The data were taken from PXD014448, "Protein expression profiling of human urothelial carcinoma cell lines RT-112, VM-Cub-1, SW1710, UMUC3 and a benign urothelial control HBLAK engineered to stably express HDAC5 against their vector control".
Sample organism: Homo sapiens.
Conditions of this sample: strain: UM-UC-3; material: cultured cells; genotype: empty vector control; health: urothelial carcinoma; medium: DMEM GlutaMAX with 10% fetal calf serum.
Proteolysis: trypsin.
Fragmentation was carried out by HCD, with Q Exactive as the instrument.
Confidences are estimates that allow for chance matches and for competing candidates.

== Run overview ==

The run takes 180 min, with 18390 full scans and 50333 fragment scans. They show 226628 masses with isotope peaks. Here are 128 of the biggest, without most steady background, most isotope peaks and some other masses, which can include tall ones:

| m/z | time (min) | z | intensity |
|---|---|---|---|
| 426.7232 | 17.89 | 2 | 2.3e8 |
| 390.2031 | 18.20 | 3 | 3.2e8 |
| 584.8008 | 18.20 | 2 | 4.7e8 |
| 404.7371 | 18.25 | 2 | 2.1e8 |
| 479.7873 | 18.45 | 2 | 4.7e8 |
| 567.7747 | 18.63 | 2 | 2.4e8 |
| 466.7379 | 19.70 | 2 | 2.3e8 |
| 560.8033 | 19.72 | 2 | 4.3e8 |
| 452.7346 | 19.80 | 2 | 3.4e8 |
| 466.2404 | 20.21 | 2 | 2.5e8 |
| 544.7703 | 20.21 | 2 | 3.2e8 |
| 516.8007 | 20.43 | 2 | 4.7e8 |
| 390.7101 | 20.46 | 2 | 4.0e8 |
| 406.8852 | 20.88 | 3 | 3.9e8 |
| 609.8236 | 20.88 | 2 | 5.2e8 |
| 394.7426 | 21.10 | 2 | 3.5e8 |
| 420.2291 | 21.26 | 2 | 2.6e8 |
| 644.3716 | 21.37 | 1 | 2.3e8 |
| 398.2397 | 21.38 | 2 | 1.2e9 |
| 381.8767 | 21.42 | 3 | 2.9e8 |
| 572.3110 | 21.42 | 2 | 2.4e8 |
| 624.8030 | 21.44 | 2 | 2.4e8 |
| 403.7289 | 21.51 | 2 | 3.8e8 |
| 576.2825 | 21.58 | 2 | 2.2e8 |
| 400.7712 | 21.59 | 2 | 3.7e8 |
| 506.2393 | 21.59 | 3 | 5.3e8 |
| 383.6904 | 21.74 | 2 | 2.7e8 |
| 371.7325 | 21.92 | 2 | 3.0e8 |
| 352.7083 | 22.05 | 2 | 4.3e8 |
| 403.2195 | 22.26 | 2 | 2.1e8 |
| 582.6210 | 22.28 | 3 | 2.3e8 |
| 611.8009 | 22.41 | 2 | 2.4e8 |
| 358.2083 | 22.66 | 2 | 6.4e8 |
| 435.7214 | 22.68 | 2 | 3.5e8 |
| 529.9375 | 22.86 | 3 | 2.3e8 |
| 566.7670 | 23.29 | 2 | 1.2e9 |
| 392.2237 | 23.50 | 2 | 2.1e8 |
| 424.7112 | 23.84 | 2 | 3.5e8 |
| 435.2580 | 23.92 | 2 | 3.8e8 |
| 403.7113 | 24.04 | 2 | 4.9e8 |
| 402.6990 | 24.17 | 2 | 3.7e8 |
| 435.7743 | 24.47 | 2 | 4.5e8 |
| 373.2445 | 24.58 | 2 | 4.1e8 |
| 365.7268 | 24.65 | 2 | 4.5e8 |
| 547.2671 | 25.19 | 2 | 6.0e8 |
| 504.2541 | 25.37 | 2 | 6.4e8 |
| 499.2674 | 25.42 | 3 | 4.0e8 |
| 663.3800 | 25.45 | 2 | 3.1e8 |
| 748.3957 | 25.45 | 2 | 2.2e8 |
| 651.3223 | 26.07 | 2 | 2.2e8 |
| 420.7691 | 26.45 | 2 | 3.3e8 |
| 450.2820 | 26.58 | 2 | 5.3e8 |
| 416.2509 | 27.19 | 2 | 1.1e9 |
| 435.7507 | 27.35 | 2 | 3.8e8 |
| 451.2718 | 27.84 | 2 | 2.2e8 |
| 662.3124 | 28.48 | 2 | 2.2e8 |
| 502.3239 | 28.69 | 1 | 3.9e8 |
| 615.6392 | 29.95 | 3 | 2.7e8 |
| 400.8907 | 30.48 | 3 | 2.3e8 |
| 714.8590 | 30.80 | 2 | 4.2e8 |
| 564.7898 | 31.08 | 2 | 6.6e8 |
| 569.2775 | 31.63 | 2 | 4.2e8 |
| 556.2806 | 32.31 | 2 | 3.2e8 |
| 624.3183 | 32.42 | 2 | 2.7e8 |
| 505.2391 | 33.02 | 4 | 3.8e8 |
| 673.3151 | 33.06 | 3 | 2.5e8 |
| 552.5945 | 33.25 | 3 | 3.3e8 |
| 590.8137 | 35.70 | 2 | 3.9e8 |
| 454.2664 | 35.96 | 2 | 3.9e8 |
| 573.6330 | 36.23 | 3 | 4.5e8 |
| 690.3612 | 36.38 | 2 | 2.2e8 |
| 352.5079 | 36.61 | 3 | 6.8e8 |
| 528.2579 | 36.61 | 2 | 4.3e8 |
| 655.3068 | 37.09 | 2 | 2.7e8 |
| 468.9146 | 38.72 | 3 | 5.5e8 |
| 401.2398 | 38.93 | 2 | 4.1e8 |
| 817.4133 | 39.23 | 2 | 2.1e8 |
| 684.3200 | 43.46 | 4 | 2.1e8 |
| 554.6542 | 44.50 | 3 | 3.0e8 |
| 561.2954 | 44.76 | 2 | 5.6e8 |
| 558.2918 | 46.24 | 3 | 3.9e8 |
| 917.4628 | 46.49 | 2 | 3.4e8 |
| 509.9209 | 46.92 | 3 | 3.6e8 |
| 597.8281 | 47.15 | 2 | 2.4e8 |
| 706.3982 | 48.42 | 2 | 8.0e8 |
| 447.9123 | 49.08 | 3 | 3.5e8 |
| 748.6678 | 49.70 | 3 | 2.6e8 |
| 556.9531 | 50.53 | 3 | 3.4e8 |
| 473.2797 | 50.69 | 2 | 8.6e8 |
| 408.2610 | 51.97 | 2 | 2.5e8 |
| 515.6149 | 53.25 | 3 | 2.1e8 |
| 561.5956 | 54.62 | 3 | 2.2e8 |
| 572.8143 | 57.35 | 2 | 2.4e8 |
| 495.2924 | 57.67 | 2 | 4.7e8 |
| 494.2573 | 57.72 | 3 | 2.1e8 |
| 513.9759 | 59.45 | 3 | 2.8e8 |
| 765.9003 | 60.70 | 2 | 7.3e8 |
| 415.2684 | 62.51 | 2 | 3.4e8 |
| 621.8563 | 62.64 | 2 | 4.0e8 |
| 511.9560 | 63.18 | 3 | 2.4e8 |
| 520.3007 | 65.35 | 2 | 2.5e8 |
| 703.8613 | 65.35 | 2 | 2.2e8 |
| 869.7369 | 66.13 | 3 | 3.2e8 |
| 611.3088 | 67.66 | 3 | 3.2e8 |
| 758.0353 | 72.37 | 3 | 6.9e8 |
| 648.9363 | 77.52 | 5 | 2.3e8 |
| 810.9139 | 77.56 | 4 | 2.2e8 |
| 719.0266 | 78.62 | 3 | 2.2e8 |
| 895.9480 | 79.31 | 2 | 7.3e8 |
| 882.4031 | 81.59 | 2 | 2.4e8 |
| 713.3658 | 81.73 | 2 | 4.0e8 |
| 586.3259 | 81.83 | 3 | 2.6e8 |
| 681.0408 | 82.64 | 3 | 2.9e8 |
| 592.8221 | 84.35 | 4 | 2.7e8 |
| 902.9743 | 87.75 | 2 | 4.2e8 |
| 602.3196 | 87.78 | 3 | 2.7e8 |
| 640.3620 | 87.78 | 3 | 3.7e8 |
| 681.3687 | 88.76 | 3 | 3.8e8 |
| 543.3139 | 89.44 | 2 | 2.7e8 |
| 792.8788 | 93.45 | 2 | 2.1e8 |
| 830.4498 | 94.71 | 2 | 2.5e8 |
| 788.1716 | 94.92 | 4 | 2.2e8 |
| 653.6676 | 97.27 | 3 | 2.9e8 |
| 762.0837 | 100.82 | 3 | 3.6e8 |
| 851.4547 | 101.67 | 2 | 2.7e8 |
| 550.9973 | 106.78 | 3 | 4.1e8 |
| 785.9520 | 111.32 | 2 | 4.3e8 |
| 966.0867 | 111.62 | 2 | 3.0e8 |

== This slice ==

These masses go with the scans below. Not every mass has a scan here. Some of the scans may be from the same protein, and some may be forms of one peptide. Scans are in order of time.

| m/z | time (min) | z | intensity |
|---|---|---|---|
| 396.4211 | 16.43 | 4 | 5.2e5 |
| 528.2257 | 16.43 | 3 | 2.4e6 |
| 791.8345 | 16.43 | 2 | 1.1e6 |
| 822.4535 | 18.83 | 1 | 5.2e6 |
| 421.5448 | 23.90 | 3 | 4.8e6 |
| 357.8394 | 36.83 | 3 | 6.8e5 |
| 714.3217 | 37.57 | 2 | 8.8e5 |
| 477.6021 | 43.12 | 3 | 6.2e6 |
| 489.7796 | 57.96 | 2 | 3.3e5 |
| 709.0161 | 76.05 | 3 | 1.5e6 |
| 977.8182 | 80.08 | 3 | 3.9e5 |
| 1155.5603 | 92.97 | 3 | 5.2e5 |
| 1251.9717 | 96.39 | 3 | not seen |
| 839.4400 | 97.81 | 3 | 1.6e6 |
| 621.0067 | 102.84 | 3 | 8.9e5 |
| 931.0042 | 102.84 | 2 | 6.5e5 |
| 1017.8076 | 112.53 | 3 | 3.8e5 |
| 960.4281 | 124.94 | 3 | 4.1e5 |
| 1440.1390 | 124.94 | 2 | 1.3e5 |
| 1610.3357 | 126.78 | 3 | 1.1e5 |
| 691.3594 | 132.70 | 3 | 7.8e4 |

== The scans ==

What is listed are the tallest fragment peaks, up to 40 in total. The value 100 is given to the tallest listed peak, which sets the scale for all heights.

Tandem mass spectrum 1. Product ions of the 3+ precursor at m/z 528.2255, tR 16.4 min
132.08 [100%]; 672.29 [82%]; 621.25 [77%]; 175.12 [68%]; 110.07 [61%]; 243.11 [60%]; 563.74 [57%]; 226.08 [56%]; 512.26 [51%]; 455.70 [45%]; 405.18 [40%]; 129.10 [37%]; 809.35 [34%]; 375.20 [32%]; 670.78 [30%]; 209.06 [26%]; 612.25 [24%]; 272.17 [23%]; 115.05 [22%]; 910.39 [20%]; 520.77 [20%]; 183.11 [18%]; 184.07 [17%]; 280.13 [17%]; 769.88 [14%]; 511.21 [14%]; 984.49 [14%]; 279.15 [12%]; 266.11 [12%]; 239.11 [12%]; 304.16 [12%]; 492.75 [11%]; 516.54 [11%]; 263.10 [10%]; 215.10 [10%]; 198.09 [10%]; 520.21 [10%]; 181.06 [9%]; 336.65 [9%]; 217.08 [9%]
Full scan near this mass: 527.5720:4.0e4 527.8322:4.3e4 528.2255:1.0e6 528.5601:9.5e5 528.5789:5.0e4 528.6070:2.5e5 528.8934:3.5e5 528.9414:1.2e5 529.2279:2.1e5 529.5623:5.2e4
Shortlist:
#1 NQVDSETHC[Carbamidomethyl]HAER - confident
Protein: DNA dC->dU-editing enzyme APOBEC-3C (APOBEC3C, Q9NRW3)
Peak identities: {"110.07": "immonium H", "175.12": "y1+", "217.08": "internal SE", "226.08": "b2-NH3+", "239.11": "internal TH", "243.11": "b2+", "304.16": "y2+", "336.65": "y5++", "375.20": "y3+", "405.18": "y6++", "455.70": "y7++", "511.21": "y8-H2O++", "512.26": "y4+", "563.74": "y9++", "612.25": "y10-H2O++", "621.25": "y10++", "670.78": "y11++", "672.29": "y5+", "809.35": "y6+", "910.39": "y7+"}

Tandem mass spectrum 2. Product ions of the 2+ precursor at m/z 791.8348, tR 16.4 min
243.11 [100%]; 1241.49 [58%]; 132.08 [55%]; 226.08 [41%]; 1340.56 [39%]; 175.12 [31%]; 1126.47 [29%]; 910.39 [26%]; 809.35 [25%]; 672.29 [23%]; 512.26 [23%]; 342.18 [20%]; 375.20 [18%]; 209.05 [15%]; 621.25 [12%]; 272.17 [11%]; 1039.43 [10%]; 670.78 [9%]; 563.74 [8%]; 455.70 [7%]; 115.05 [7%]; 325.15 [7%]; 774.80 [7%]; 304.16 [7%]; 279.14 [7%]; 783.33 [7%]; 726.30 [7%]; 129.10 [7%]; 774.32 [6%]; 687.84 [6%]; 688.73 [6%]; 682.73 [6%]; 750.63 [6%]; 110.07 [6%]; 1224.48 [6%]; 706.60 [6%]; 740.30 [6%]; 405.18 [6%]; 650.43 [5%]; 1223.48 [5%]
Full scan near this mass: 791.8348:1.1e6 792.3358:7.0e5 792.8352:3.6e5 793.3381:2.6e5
Same neutral mass as scan 1, at another charge and at about the same time. Recurring here: that scan's y5+, y6+, y6++, y7+, y7++, y9++, y10++ and y11++.
Shortlist:
#1 NQVDSETHC[Carbamidomethyl]HAER - confident
Protein: DNA dC->dU-editing enzyme APOBEC-3C (APOBEC3C, Q9NRW3)
Peak identities: {"110.07": "immonium H", "175.12": "y1+", "226.08": "b2-NH3+", "243.11": "b2+", "304.16": "y2+", "325.15": "b3-NH3+", "342.18": "b3+", "375.20": "y3+", "405.18": "y6++", "455.70": "y7++", "512.26": "y4+", "563.74": "y9++", "621.25": "y10++", "670.78": "y11++", "672.29": "y5+", "726.30": "y12-NH3++", "774.32": "b7+", "783.33": "precursor-NH3++", "809.35": "y6+", "910.39": "y7+", "1039.43": "y8+", "1126.47": "y9+", "1223.48": "y10-H2O+", "1224.48": "y10-NH3+", "1241.49": "y10+", "1340.56": "y11+"}

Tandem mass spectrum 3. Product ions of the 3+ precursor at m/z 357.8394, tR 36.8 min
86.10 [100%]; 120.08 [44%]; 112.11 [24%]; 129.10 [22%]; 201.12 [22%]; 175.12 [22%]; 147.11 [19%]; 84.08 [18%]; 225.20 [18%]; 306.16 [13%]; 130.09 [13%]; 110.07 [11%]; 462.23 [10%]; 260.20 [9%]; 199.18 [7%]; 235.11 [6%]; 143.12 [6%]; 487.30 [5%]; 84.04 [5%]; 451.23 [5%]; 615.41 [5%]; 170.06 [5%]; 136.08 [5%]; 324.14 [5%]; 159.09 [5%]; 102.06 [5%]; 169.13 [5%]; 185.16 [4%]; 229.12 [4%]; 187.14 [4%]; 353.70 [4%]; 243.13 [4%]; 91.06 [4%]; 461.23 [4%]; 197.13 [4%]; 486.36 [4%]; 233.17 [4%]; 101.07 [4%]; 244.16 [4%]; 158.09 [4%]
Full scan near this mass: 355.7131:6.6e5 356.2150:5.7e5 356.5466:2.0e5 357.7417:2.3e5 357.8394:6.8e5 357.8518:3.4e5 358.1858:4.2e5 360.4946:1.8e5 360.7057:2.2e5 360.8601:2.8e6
Shortlist:
#1 SAVGFDYQGK - tentative
Protein: Src substrate cortactin (CTTN, Q14247), if the peptide is right
Peak identities: {"84.04": "immonium Q-NH3", "84.08": "immonium K-NH3", "101.07": "immonium Q", "120.08": "immonium F", "129.10": "y1-H2O+", "130.09": "y1-NH3+", "136.08": "immonium Y", "147.11": "y1+", "462.23": "b5+"}

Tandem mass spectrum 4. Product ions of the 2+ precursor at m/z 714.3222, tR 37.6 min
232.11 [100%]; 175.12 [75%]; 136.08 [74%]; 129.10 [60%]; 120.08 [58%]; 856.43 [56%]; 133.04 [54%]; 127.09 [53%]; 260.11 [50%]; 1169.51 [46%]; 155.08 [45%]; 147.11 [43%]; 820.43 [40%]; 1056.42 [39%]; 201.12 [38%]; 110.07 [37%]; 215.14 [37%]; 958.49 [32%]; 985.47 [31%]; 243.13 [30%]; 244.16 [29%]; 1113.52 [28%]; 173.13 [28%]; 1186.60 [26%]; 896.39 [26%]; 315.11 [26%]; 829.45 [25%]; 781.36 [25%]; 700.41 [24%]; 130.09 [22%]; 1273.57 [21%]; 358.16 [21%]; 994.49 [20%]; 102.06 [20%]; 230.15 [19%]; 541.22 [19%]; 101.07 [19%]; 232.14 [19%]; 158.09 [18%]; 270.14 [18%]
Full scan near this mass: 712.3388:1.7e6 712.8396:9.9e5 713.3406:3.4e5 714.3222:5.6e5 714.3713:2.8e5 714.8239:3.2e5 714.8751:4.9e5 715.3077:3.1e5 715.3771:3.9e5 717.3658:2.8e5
Shortlist:
#1 GPC[Carbamidomethyl]QESFYNLGR - confident
Protein: General transcription factor 3C polypeptide 3 (GTF3C3, Q9Y5Q9)
Peak identities: {"101.07": "immonium Q", "102.06": "immonium E", "120.08": "immonium F", "127.09": "a2+", "133.04": "immonium C(cam)", "136.08": "immonium Y", "155.08": "b2+", "158.09": "y1-NH3+", "175.12": "y1+", "232.14": "y2+", "315.11": "b3+", "856.43": "y7+", "985.47": "y8+", "1113.52": "y9+", "1273.57": "y10+"}
Further peaks fit a co-eluting peptide: IEDLEEGQQVIR, 2+, precursor 714.87. Ions: b2+ 243.13, b3+ 358.16, y7+ 829.45, y8+ 958.49, y10+ 1186.60

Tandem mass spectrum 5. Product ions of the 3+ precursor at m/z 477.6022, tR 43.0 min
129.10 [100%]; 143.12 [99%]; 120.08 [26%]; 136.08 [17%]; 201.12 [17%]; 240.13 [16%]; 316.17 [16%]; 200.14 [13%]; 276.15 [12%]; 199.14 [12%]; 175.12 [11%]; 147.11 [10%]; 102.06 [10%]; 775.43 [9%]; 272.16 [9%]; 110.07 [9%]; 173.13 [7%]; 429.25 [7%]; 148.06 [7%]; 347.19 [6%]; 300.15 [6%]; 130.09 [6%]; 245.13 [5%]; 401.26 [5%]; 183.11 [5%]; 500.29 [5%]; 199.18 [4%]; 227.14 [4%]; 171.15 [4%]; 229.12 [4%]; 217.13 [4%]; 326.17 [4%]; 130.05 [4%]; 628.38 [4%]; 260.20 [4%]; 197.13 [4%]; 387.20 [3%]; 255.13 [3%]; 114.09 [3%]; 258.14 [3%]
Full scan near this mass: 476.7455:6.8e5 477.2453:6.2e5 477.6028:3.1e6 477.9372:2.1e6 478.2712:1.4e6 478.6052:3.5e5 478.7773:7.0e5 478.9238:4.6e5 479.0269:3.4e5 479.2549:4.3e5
Shortlist:
#1 [Carbamidomethyl]-IEVEKPFAIAKE - tentative
Protein: Peptidyl-prolyl cis-trans isomerase B (PPIB, P23284), if the peptide is right
Peak identities: {"102.06": "immonium E", "120.08": "immonium F", "130.05": "y1-H2O+", "143.12": "a1+", "148.06": "y1+", "258.14": "y2-H2O+", "272.16": "a2+", "276.15": "y2+", "300.15": "b2+", "316.17": "internal PFA", "347.19": "y3+", "429.25": "internal PFAI", "500.29": "internal PFAIA", "628.38": "internal PFAIAK", "775.43": "y7+"}

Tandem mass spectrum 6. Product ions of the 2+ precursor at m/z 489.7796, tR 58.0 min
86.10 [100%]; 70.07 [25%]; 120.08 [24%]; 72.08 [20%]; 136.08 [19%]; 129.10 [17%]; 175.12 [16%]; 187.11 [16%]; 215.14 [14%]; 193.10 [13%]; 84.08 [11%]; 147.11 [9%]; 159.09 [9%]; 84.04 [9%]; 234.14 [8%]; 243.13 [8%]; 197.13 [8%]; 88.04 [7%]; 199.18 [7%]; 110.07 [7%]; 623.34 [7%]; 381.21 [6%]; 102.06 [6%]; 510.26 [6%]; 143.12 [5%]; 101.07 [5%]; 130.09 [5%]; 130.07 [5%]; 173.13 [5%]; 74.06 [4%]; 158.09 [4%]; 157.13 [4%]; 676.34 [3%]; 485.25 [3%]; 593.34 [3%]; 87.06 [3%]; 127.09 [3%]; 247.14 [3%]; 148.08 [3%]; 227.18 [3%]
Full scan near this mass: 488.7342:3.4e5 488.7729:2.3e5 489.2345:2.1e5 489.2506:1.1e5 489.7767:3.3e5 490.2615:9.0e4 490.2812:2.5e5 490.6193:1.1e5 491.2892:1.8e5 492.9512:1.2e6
Shortlist:
#1 ELIIEFSK - confident
Protein: Epidermal growth factor receptor (EGFR, P00533)
Peak identities: {"84.04": "immonium E-H2O", "84.08": "immonium K-NH3", "86.10": "immonium L/I", "102.06": "a1+", "120.08": "immonium F", "129.10": "y1-H2O+", "130.09": "y1-NH3+", "147.11": "y1+", "199.18": "internal LI-CO", "215.14": "a2+", "227.18": "internal LI", "234.14": "y2+", "243.13": "b2+", "381.21": "y3+", "510.26": "y4+", "623.34": "y5+"}

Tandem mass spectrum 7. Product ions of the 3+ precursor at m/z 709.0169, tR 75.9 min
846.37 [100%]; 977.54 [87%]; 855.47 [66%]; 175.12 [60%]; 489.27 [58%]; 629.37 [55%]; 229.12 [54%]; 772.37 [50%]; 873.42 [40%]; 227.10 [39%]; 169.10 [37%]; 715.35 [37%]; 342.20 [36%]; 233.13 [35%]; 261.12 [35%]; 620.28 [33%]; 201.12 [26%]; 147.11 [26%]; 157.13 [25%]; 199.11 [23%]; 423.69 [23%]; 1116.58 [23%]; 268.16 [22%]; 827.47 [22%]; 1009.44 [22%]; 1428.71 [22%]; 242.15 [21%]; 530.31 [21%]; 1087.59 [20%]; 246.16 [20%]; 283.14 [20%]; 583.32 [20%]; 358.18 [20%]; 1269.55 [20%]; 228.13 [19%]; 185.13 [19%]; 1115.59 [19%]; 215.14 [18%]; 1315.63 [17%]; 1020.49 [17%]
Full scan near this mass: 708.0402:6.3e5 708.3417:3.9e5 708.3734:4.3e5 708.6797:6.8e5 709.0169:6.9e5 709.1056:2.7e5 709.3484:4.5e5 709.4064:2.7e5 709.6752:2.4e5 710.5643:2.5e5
Shortlist:
#1 VQKEDIEVYFTGPGWEAR as its M+1 isotope - fairly confident
Protein: Transcription factor p65 (RELA, Q04206)
Peak identities: {"175.12": "y1+", "228.13": "b2+", "246.16": "y2+", "358.18": "y6++", "715.35": "y6+", "772.37": "y7+", "873.42": "y8+", "1020.49": "y9+"}
Further peaks fit a co-eluting peptide: RLPYVPEPYYPESGWDR, 3+, precursor 708.68. Ions: b4+ 530.31, y5+ 620.28, b5+ 629.37, y7+ 846.37, b7+ 855.47, b9+ 1115.59, y10+ 1269.55

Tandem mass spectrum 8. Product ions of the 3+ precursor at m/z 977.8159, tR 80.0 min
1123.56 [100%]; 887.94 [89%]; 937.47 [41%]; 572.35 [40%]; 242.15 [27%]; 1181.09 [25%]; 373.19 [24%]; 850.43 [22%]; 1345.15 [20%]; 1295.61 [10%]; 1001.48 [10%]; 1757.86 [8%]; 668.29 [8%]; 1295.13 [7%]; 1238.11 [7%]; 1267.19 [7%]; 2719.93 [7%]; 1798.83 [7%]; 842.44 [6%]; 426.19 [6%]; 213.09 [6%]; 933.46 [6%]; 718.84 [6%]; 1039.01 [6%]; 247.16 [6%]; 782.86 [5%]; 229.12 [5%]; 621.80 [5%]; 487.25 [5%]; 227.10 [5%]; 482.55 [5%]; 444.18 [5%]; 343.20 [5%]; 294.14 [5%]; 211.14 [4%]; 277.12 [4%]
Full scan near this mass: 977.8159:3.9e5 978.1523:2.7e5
Shortlist:
#1 IQTNNNPFQVPIEEQRGDYDLNAVR as its M+1 isotope - leaning
#2 IQTNNN[Deamidated]PFQVPIEEQRGDYDLNAVR - doubtful
Protein: Transcription factor p65 (RELA, Q04206)
Peak identities (top candidate): {"211.14": "internal PI", "229.12": "internal DL", "242.15": "b2+", "343.20": "b3+", "373.19": "internal PFQ", "444.18": "internal TNNN", "572.35": "y5+", "668.29": "b6-NH3+", "782.86": "y13++", "850.43": "y7+", "887.94": "y15++", "937.47": "y16++", "1001.48": "y17++", "1123.56": "y19++", "1345.15": "y23++", "1757.86": "y15-NH3+"}

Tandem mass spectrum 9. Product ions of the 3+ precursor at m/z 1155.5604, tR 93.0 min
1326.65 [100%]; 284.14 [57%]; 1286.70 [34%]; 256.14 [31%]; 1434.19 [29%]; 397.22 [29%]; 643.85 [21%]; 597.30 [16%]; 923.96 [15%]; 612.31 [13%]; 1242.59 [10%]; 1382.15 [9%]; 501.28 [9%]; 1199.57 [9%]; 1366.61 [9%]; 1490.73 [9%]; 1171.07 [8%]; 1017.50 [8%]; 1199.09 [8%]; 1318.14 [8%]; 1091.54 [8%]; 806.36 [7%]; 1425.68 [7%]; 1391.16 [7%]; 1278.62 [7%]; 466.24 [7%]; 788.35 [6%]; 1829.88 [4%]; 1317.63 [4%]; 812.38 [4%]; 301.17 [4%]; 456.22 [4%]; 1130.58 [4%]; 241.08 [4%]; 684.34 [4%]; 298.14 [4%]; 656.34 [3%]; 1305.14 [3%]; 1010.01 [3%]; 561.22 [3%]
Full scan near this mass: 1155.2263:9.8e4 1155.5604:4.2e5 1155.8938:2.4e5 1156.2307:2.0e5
Shortlist: unassigned

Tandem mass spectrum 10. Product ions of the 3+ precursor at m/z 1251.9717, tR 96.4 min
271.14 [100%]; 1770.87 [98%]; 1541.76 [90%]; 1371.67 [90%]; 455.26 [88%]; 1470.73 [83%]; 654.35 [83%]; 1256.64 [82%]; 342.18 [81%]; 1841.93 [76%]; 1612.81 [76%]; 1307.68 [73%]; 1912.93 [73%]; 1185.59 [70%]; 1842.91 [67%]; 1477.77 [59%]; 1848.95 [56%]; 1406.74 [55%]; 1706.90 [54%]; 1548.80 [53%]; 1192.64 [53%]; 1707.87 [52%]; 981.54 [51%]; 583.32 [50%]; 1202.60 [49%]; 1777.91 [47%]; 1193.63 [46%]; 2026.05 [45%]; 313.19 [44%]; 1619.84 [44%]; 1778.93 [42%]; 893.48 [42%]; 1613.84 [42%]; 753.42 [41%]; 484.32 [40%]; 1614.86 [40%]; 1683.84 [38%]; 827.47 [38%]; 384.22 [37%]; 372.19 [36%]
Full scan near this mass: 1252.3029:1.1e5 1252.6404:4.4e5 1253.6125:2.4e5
Shortlist:
#1 AQAALQAVNSVQSGNLALAASAAAVDAGM[Oxidation]AM[Carbamidomethyl]AGQSPVLR - doubtful
#2 AQAALQAVNSVQSGNLALAASAAAVD[Carbamidomethyl]AGMAM[Oxidation]AGQSPVLR - doubtful
#3 AQAALQAVNSVQSGNLALAASAAAVD[Carbamidomethyl]AGM[Oxidation]AMAGQSPVLR - doubtful
Protein: Polypyrimidine tract-binding protein 1 (PTBP1, P26599), if the peptide is right
Peak identities (top candidate): {"271.14": "b3+", "313.19": "internal ALQ", "342.18": "b4+", "372.19": "internal AVNS", "384.22": "internal QAAL", "455.26": "b5+", "484.32": "y4+", "583.32": "b6+", "654.35": "b7+", "753.42": "b8+", "827.47": "y8+", "1307.68": "b14-H2O+", "1541.76": "y32-H2O++", "1770.87": "y18-H2O+", "1777.91": "y37++", "1841.93": "y38++"}

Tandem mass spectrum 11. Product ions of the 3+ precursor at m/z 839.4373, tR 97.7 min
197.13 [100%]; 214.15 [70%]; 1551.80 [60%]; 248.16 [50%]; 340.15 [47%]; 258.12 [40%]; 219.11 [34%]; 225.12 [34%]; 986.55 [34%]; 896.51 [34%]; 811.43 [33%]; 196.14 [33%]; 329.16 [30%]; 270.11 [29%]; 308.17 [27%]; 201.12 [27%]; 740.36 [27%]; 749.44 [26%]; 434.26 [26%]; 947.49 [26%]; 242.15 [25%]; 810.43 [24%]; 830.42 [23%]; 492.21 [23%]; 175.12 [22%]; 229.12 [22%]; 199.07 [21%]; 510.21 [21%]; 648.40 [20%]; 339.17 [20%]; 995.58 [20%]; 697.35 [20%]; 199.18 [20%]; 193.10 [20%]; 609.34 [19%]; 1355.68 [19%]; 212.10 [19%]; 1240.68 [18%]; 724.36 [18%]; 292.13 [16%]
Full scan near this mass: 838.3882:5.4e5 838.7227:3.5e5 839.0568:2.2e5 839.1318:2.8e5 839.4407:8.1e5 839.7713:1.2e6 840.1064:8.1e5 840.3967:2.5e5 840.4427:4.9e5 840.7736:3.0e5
Shortlist:
#1 QLDSTIGIHPVC[Carbamidomethyl]AEVFTTLSVTK - fairly confident
Protein: Thioredoxin reductase 1, cytoplasmic (TXNRD1, Q16881)
Peak identities: {"197.13": "internal PV", "201.12": "internal LS", "214.15": "a2+", "225.12": "b2-NH3+", "229.12": "internal LD", "242.15": "b2+", "248.16": "y2+", "308.17": "internal GIH", "339.17": "b3-H2O+", "340.15": "b3-NH3+", "434.26": "y4+", "648.40": "y6+", "697.35": "b7-H2O+", "749.44": "y7+", "810.43": "b8-H2O+", "811.43": "b8-NH3+", "896.51": "y8+", "947.49": "b9-H2O+", "986.55": "y18++", "995.58": "y9+", "1355.68": "y12+", "1551.80": "y14+"}

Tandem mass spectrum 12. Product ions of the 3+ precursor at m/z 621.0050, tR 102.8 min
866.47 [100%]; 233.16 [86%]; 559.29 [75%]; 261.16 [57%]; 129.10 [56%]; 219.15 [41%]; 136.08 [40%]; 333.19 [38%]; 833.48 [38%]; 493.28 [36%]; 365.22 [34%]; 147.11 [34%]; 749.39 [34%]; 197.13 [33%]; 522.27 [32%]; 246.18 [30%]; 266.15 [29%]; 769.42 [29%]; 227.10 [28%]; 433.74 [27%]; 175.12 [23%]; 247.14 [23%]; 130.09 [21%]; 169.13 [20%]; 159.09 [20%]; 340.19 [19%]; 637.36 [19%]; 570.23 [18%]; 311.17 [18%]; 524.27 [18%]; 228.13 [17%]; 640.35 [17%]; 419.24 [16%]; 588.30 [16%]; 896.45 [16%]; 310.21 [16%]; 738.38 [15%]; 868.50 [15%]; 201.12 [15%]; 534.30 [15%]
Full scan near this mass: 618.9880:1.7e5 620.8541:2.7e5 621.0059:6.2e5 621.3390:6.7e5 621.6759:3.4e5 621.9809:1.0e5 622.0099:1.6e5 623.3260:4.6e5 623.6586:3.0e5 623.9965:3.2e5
Shortlist:
#1 QQPPAVQFVPPLPEWK - confident
Protein: Lysine-specific histone demethylase 1A (KDM1A, O60341)
Peak identities: {"129.10": "y1-H2O+", "130.09": "y1-NH3+", "147.11": "y1+", "159.09": "immonium W", "266.15": "internal PPA", "333.19": "y2+", "340.19": "internal LPE", "365.22": "internal PPAV", "433.74": "y7++", "493.28": "internal PPAVQ", "522.27": "b5+", "559.29": "y4+", "749.39": "b7+", "769.42": "y6+", "866.47": "y7+"}

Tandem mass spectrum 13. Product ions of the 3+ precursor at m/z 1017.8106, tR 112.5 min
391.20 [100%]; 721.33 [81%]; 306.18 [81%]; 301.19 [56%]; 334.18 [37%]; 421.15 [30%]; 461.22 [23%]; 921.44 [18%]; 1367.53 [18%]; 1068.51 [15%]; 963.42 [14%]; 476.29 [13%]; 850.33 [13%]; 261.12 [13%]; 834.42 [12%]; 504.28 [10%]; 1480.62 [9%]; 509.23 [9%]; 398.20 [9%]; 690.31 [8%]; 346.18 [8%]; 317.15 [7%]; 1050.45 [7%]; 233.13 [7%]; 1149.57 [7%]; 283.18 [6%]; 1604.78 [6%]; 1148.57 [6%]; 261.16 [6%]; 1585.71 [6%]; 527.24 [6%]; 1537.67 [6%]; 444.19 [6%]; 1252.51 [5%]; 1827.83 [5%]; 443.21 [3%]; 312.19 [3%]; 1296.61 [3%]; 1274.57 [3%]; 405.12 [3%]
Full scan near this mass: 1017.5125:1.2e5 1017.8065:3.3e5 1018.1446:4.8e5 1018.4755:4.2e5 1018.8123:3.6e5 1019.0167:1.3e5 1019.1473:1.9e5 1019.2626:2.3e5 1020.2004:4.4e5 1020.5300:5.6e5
Shortlist:
#1 [Carbamidomethyl]-YLGIPGDKEYC[Carbamidomethyl]ISSDDLFSLPYC[Carbamidomethyl]PGK - doubtful
Protein: Thioredoxin reductase 1, cytoplasmic (TXNRD1, Q16881), if the peptide is right
Peak identities: {"233.13": "internal PY-CO", "261.12": "internal PY", "261.16": "internal LF", "283.18": "y3-H2O+", "301.19": "y3+", "306.18": "a2+", "334.18": "b2+", "391.20": "b3+", "398.20": "internal PGDK", "405.12": "internal SSDD", "421.15": "internal PYC[Carbamidomethyl]", "444.19": "y4-NH3+", "461.22": "y4+", "476.29": "a4+", "504.28": "b4+", "527.24": "internal PGDKE", "690.31": "internal PGDKEY", "721.33": "y6+", "834.42": "y7+", "921.44": "y8+", "1068.51": "y9+", "1274.57": "y22++", "1585.71": "y14+"}

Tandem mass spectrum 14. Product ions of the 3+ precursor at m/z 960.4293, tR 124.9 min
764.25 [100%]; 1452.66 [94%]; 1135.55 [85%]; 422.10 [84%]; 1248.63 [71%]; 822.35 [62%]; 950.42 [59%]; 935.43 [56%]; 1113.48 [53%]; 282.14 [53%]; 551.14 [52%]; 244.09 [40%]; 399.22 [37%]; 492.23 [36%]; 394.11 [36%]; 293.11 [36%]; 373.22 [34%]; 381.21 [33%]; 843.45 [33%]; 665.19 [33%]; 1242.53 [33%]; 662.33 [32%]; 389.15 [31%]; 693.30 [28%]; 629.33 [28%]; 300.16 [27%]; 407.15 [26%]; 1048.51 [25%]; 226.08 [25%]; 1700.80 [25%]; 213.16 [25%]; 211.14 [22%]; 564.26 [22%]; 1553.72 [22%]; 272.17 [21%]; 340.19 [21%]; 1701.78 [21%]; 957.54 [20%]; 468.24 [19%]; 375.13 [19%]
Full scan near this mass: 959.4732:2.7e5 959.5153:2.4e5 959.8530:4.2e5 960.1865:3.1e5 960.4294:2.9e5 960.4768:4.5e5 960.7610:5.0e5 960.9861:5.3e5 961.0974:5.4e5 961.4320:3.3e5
Shortlist:
#1 C[Carbamidomethyl]DYENVPTTVFTPLEYGAC[Carbamidomethyl]GLSEEK - fairly confident
Protein: Thioredoxin reductase 1, cytoplasmic (TXNRD1, Q16881)
Peak identities: {"282.14": "internal PTT-H2O", "300.16": "internal PTT", "340.19": "internal PLE", "389.15": "internal YEN-H2O", "399.22": "internal VPTT", "407.15": "internal YEN", "492.23": "y4+", "662.33": "y6+", "665.19": "b5-NH3+", "764.25": "b6-NH3+", "822.35": "y7+", "950.42": "y9+", "1113.48": "y10+", "1242.53": "y11+", "1452.66": "y13+", "1553.72": "y14+", "1700.80": "y15+"}

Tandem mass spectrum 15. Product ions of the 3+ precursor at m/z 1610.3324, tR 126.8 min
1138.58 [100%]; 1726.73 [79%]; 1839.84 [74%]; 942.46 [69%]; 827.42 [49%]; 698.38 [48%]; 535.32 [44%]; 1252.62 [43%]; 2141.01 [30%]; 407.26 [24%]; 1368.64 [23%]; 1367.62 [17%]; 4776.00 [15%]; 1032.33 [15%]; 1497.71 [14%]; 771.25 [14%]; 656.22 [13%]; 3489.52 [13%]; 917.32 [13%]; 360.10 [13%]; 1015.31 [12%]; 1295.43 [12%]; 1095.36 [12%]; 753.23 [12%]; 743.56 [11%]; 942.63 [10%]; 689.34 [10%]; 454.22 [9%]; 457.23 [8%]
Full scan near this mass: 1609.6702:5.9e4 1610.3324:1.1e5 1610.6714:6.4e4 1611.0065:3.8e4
Shortlist: no peptide assigned

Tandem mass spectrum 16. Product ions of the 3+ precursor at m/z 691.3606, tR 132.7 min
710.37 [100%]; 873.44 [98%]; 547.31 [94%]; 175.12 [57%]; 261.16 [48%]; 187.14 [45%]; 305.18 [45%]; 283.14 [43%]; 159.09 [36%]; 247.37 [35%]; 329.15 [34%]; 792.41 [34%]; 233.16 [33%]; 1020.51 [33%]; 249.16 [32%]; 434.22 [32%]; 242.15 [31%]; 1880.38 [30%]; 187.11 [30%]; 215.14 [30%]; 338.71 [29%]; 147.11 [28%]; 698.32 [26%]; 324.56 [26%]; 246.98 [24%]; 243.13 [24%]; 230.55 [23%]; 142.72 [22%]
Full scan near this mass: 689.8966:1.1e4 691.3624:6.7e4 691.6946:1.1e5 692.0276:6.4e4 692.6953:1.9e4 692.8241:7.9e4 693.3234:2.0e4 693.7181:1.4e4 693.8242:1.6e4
Shortlist:
#1 LSTETLFFIFYYLEGTK - confident
Protein: CCR4-NOT transcription complex subunit 3 (CNOT3, O75175)
Peak identities: {"147.11": "y1+", "187.14": "internal TL-CO", "215.14": "internal TL", "243.13": "internal LE", "305.18": "y3+", "434.22": "y4+", "547.31": "y5+", "710.37": "y6+", "792.41": "b7+", "873.44": "y7+", "1020.51": "y8+"}

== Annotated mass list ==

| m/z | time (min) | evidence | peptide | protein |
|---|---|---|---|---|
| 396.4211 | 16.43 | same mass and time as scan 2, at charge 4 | NQVDSETHC[Carbamidomethyl]HAER | APOBEC3C |
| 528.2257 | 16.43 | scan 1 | NQVDSETHC[Carbamidomethyl]HAER | APOBEC3C |
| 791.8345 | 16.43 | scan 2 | NQVDSETHC[Carbamidomethyl]HAER | APOBEC3C |
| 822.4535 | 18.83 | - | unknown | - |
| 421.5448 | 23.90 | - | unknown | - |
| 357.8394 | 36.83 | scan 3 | SAVGFDYQGK (uncertain) | CTTN, if the peptide is right |
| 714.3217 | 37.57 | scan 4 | GPC[Carbamidomethyl]QESFYNLGR | GTF3C3 |
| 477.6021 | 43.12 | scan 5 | [Carbamidomethyl]-IEVEKPFAIAKE (only a guess) | PPIB, if the peptide is right |
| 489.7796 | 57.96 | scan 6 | ELIIEFSK | EGFR |
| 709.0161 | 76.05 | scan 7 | VQKEDIEVYFTGPGWEAR as its M+1 isotope | RELA |
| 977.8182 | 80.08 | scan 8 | IQTNNNPFQVPIEEQRGDYDLNAVR as its M+1 isotope (uncertain) | RELA |
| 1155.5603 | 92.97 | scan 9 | unknown | - |
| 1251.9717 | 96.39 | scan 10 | AQAALQAVNSVQSGNLALAASAAAVDAGM[Oxidation]AM[Carbamidomethyl]AGQSPVLR (only a guess) | PTBP1, if the peptide is right |
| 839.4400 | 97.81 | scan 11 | QLDSTIGIHPVC[Carbamidomethyl]AEVFTTLSVTK | TXNRD1 |
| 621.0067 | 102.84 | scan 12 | QQPPAVQFVPPLPEWK | KDM1A |
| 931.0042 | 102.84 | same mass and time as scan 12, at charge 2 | QQPPAVQFVPPLPEWK | KDM1A |
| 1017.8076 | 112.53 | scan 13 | [Carbamidomethyl]-YLGIPGDKEYC[Carbamidomethyl]ISSDDLFSLPYC[Carbamidomethyl]PGK (only a guess) | TXNRD1, if the peptide is right |
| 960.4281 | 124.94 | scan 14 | C[Carbamidomethyl]DYENVPTTVFTPLEYGAC[Carbamidomethyl]GLSEEK | TXNRD1 |
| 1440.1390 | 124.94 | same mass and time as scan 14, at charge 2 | C[Carbamidomethyl]DYENVPTTVFTPLEYGAC[Carbamidomethyl]GLSEEK | TXNRD1 |
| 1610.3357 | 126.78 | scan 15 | unknown | - |
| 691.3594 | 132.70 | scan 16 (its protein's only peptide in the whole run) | LSTETLFFIFYYLEGTK | CNOT3 (rests on one peptide) |

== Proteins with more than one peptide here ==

- Scans 7 and 8: 2 peptides of Transcription factor p65 (RELA, Q04206). These scans cover residues 134-158 and 219-236 of its 551 residues.
- Scans 11 and 14: 2 peptides of Thioredoxin reductase 1, cytoplasmic (TXNRD1, Q16881). These scans cover residues 515-539 and 614-636 of its 649 residues. Scan 13 may belong here too.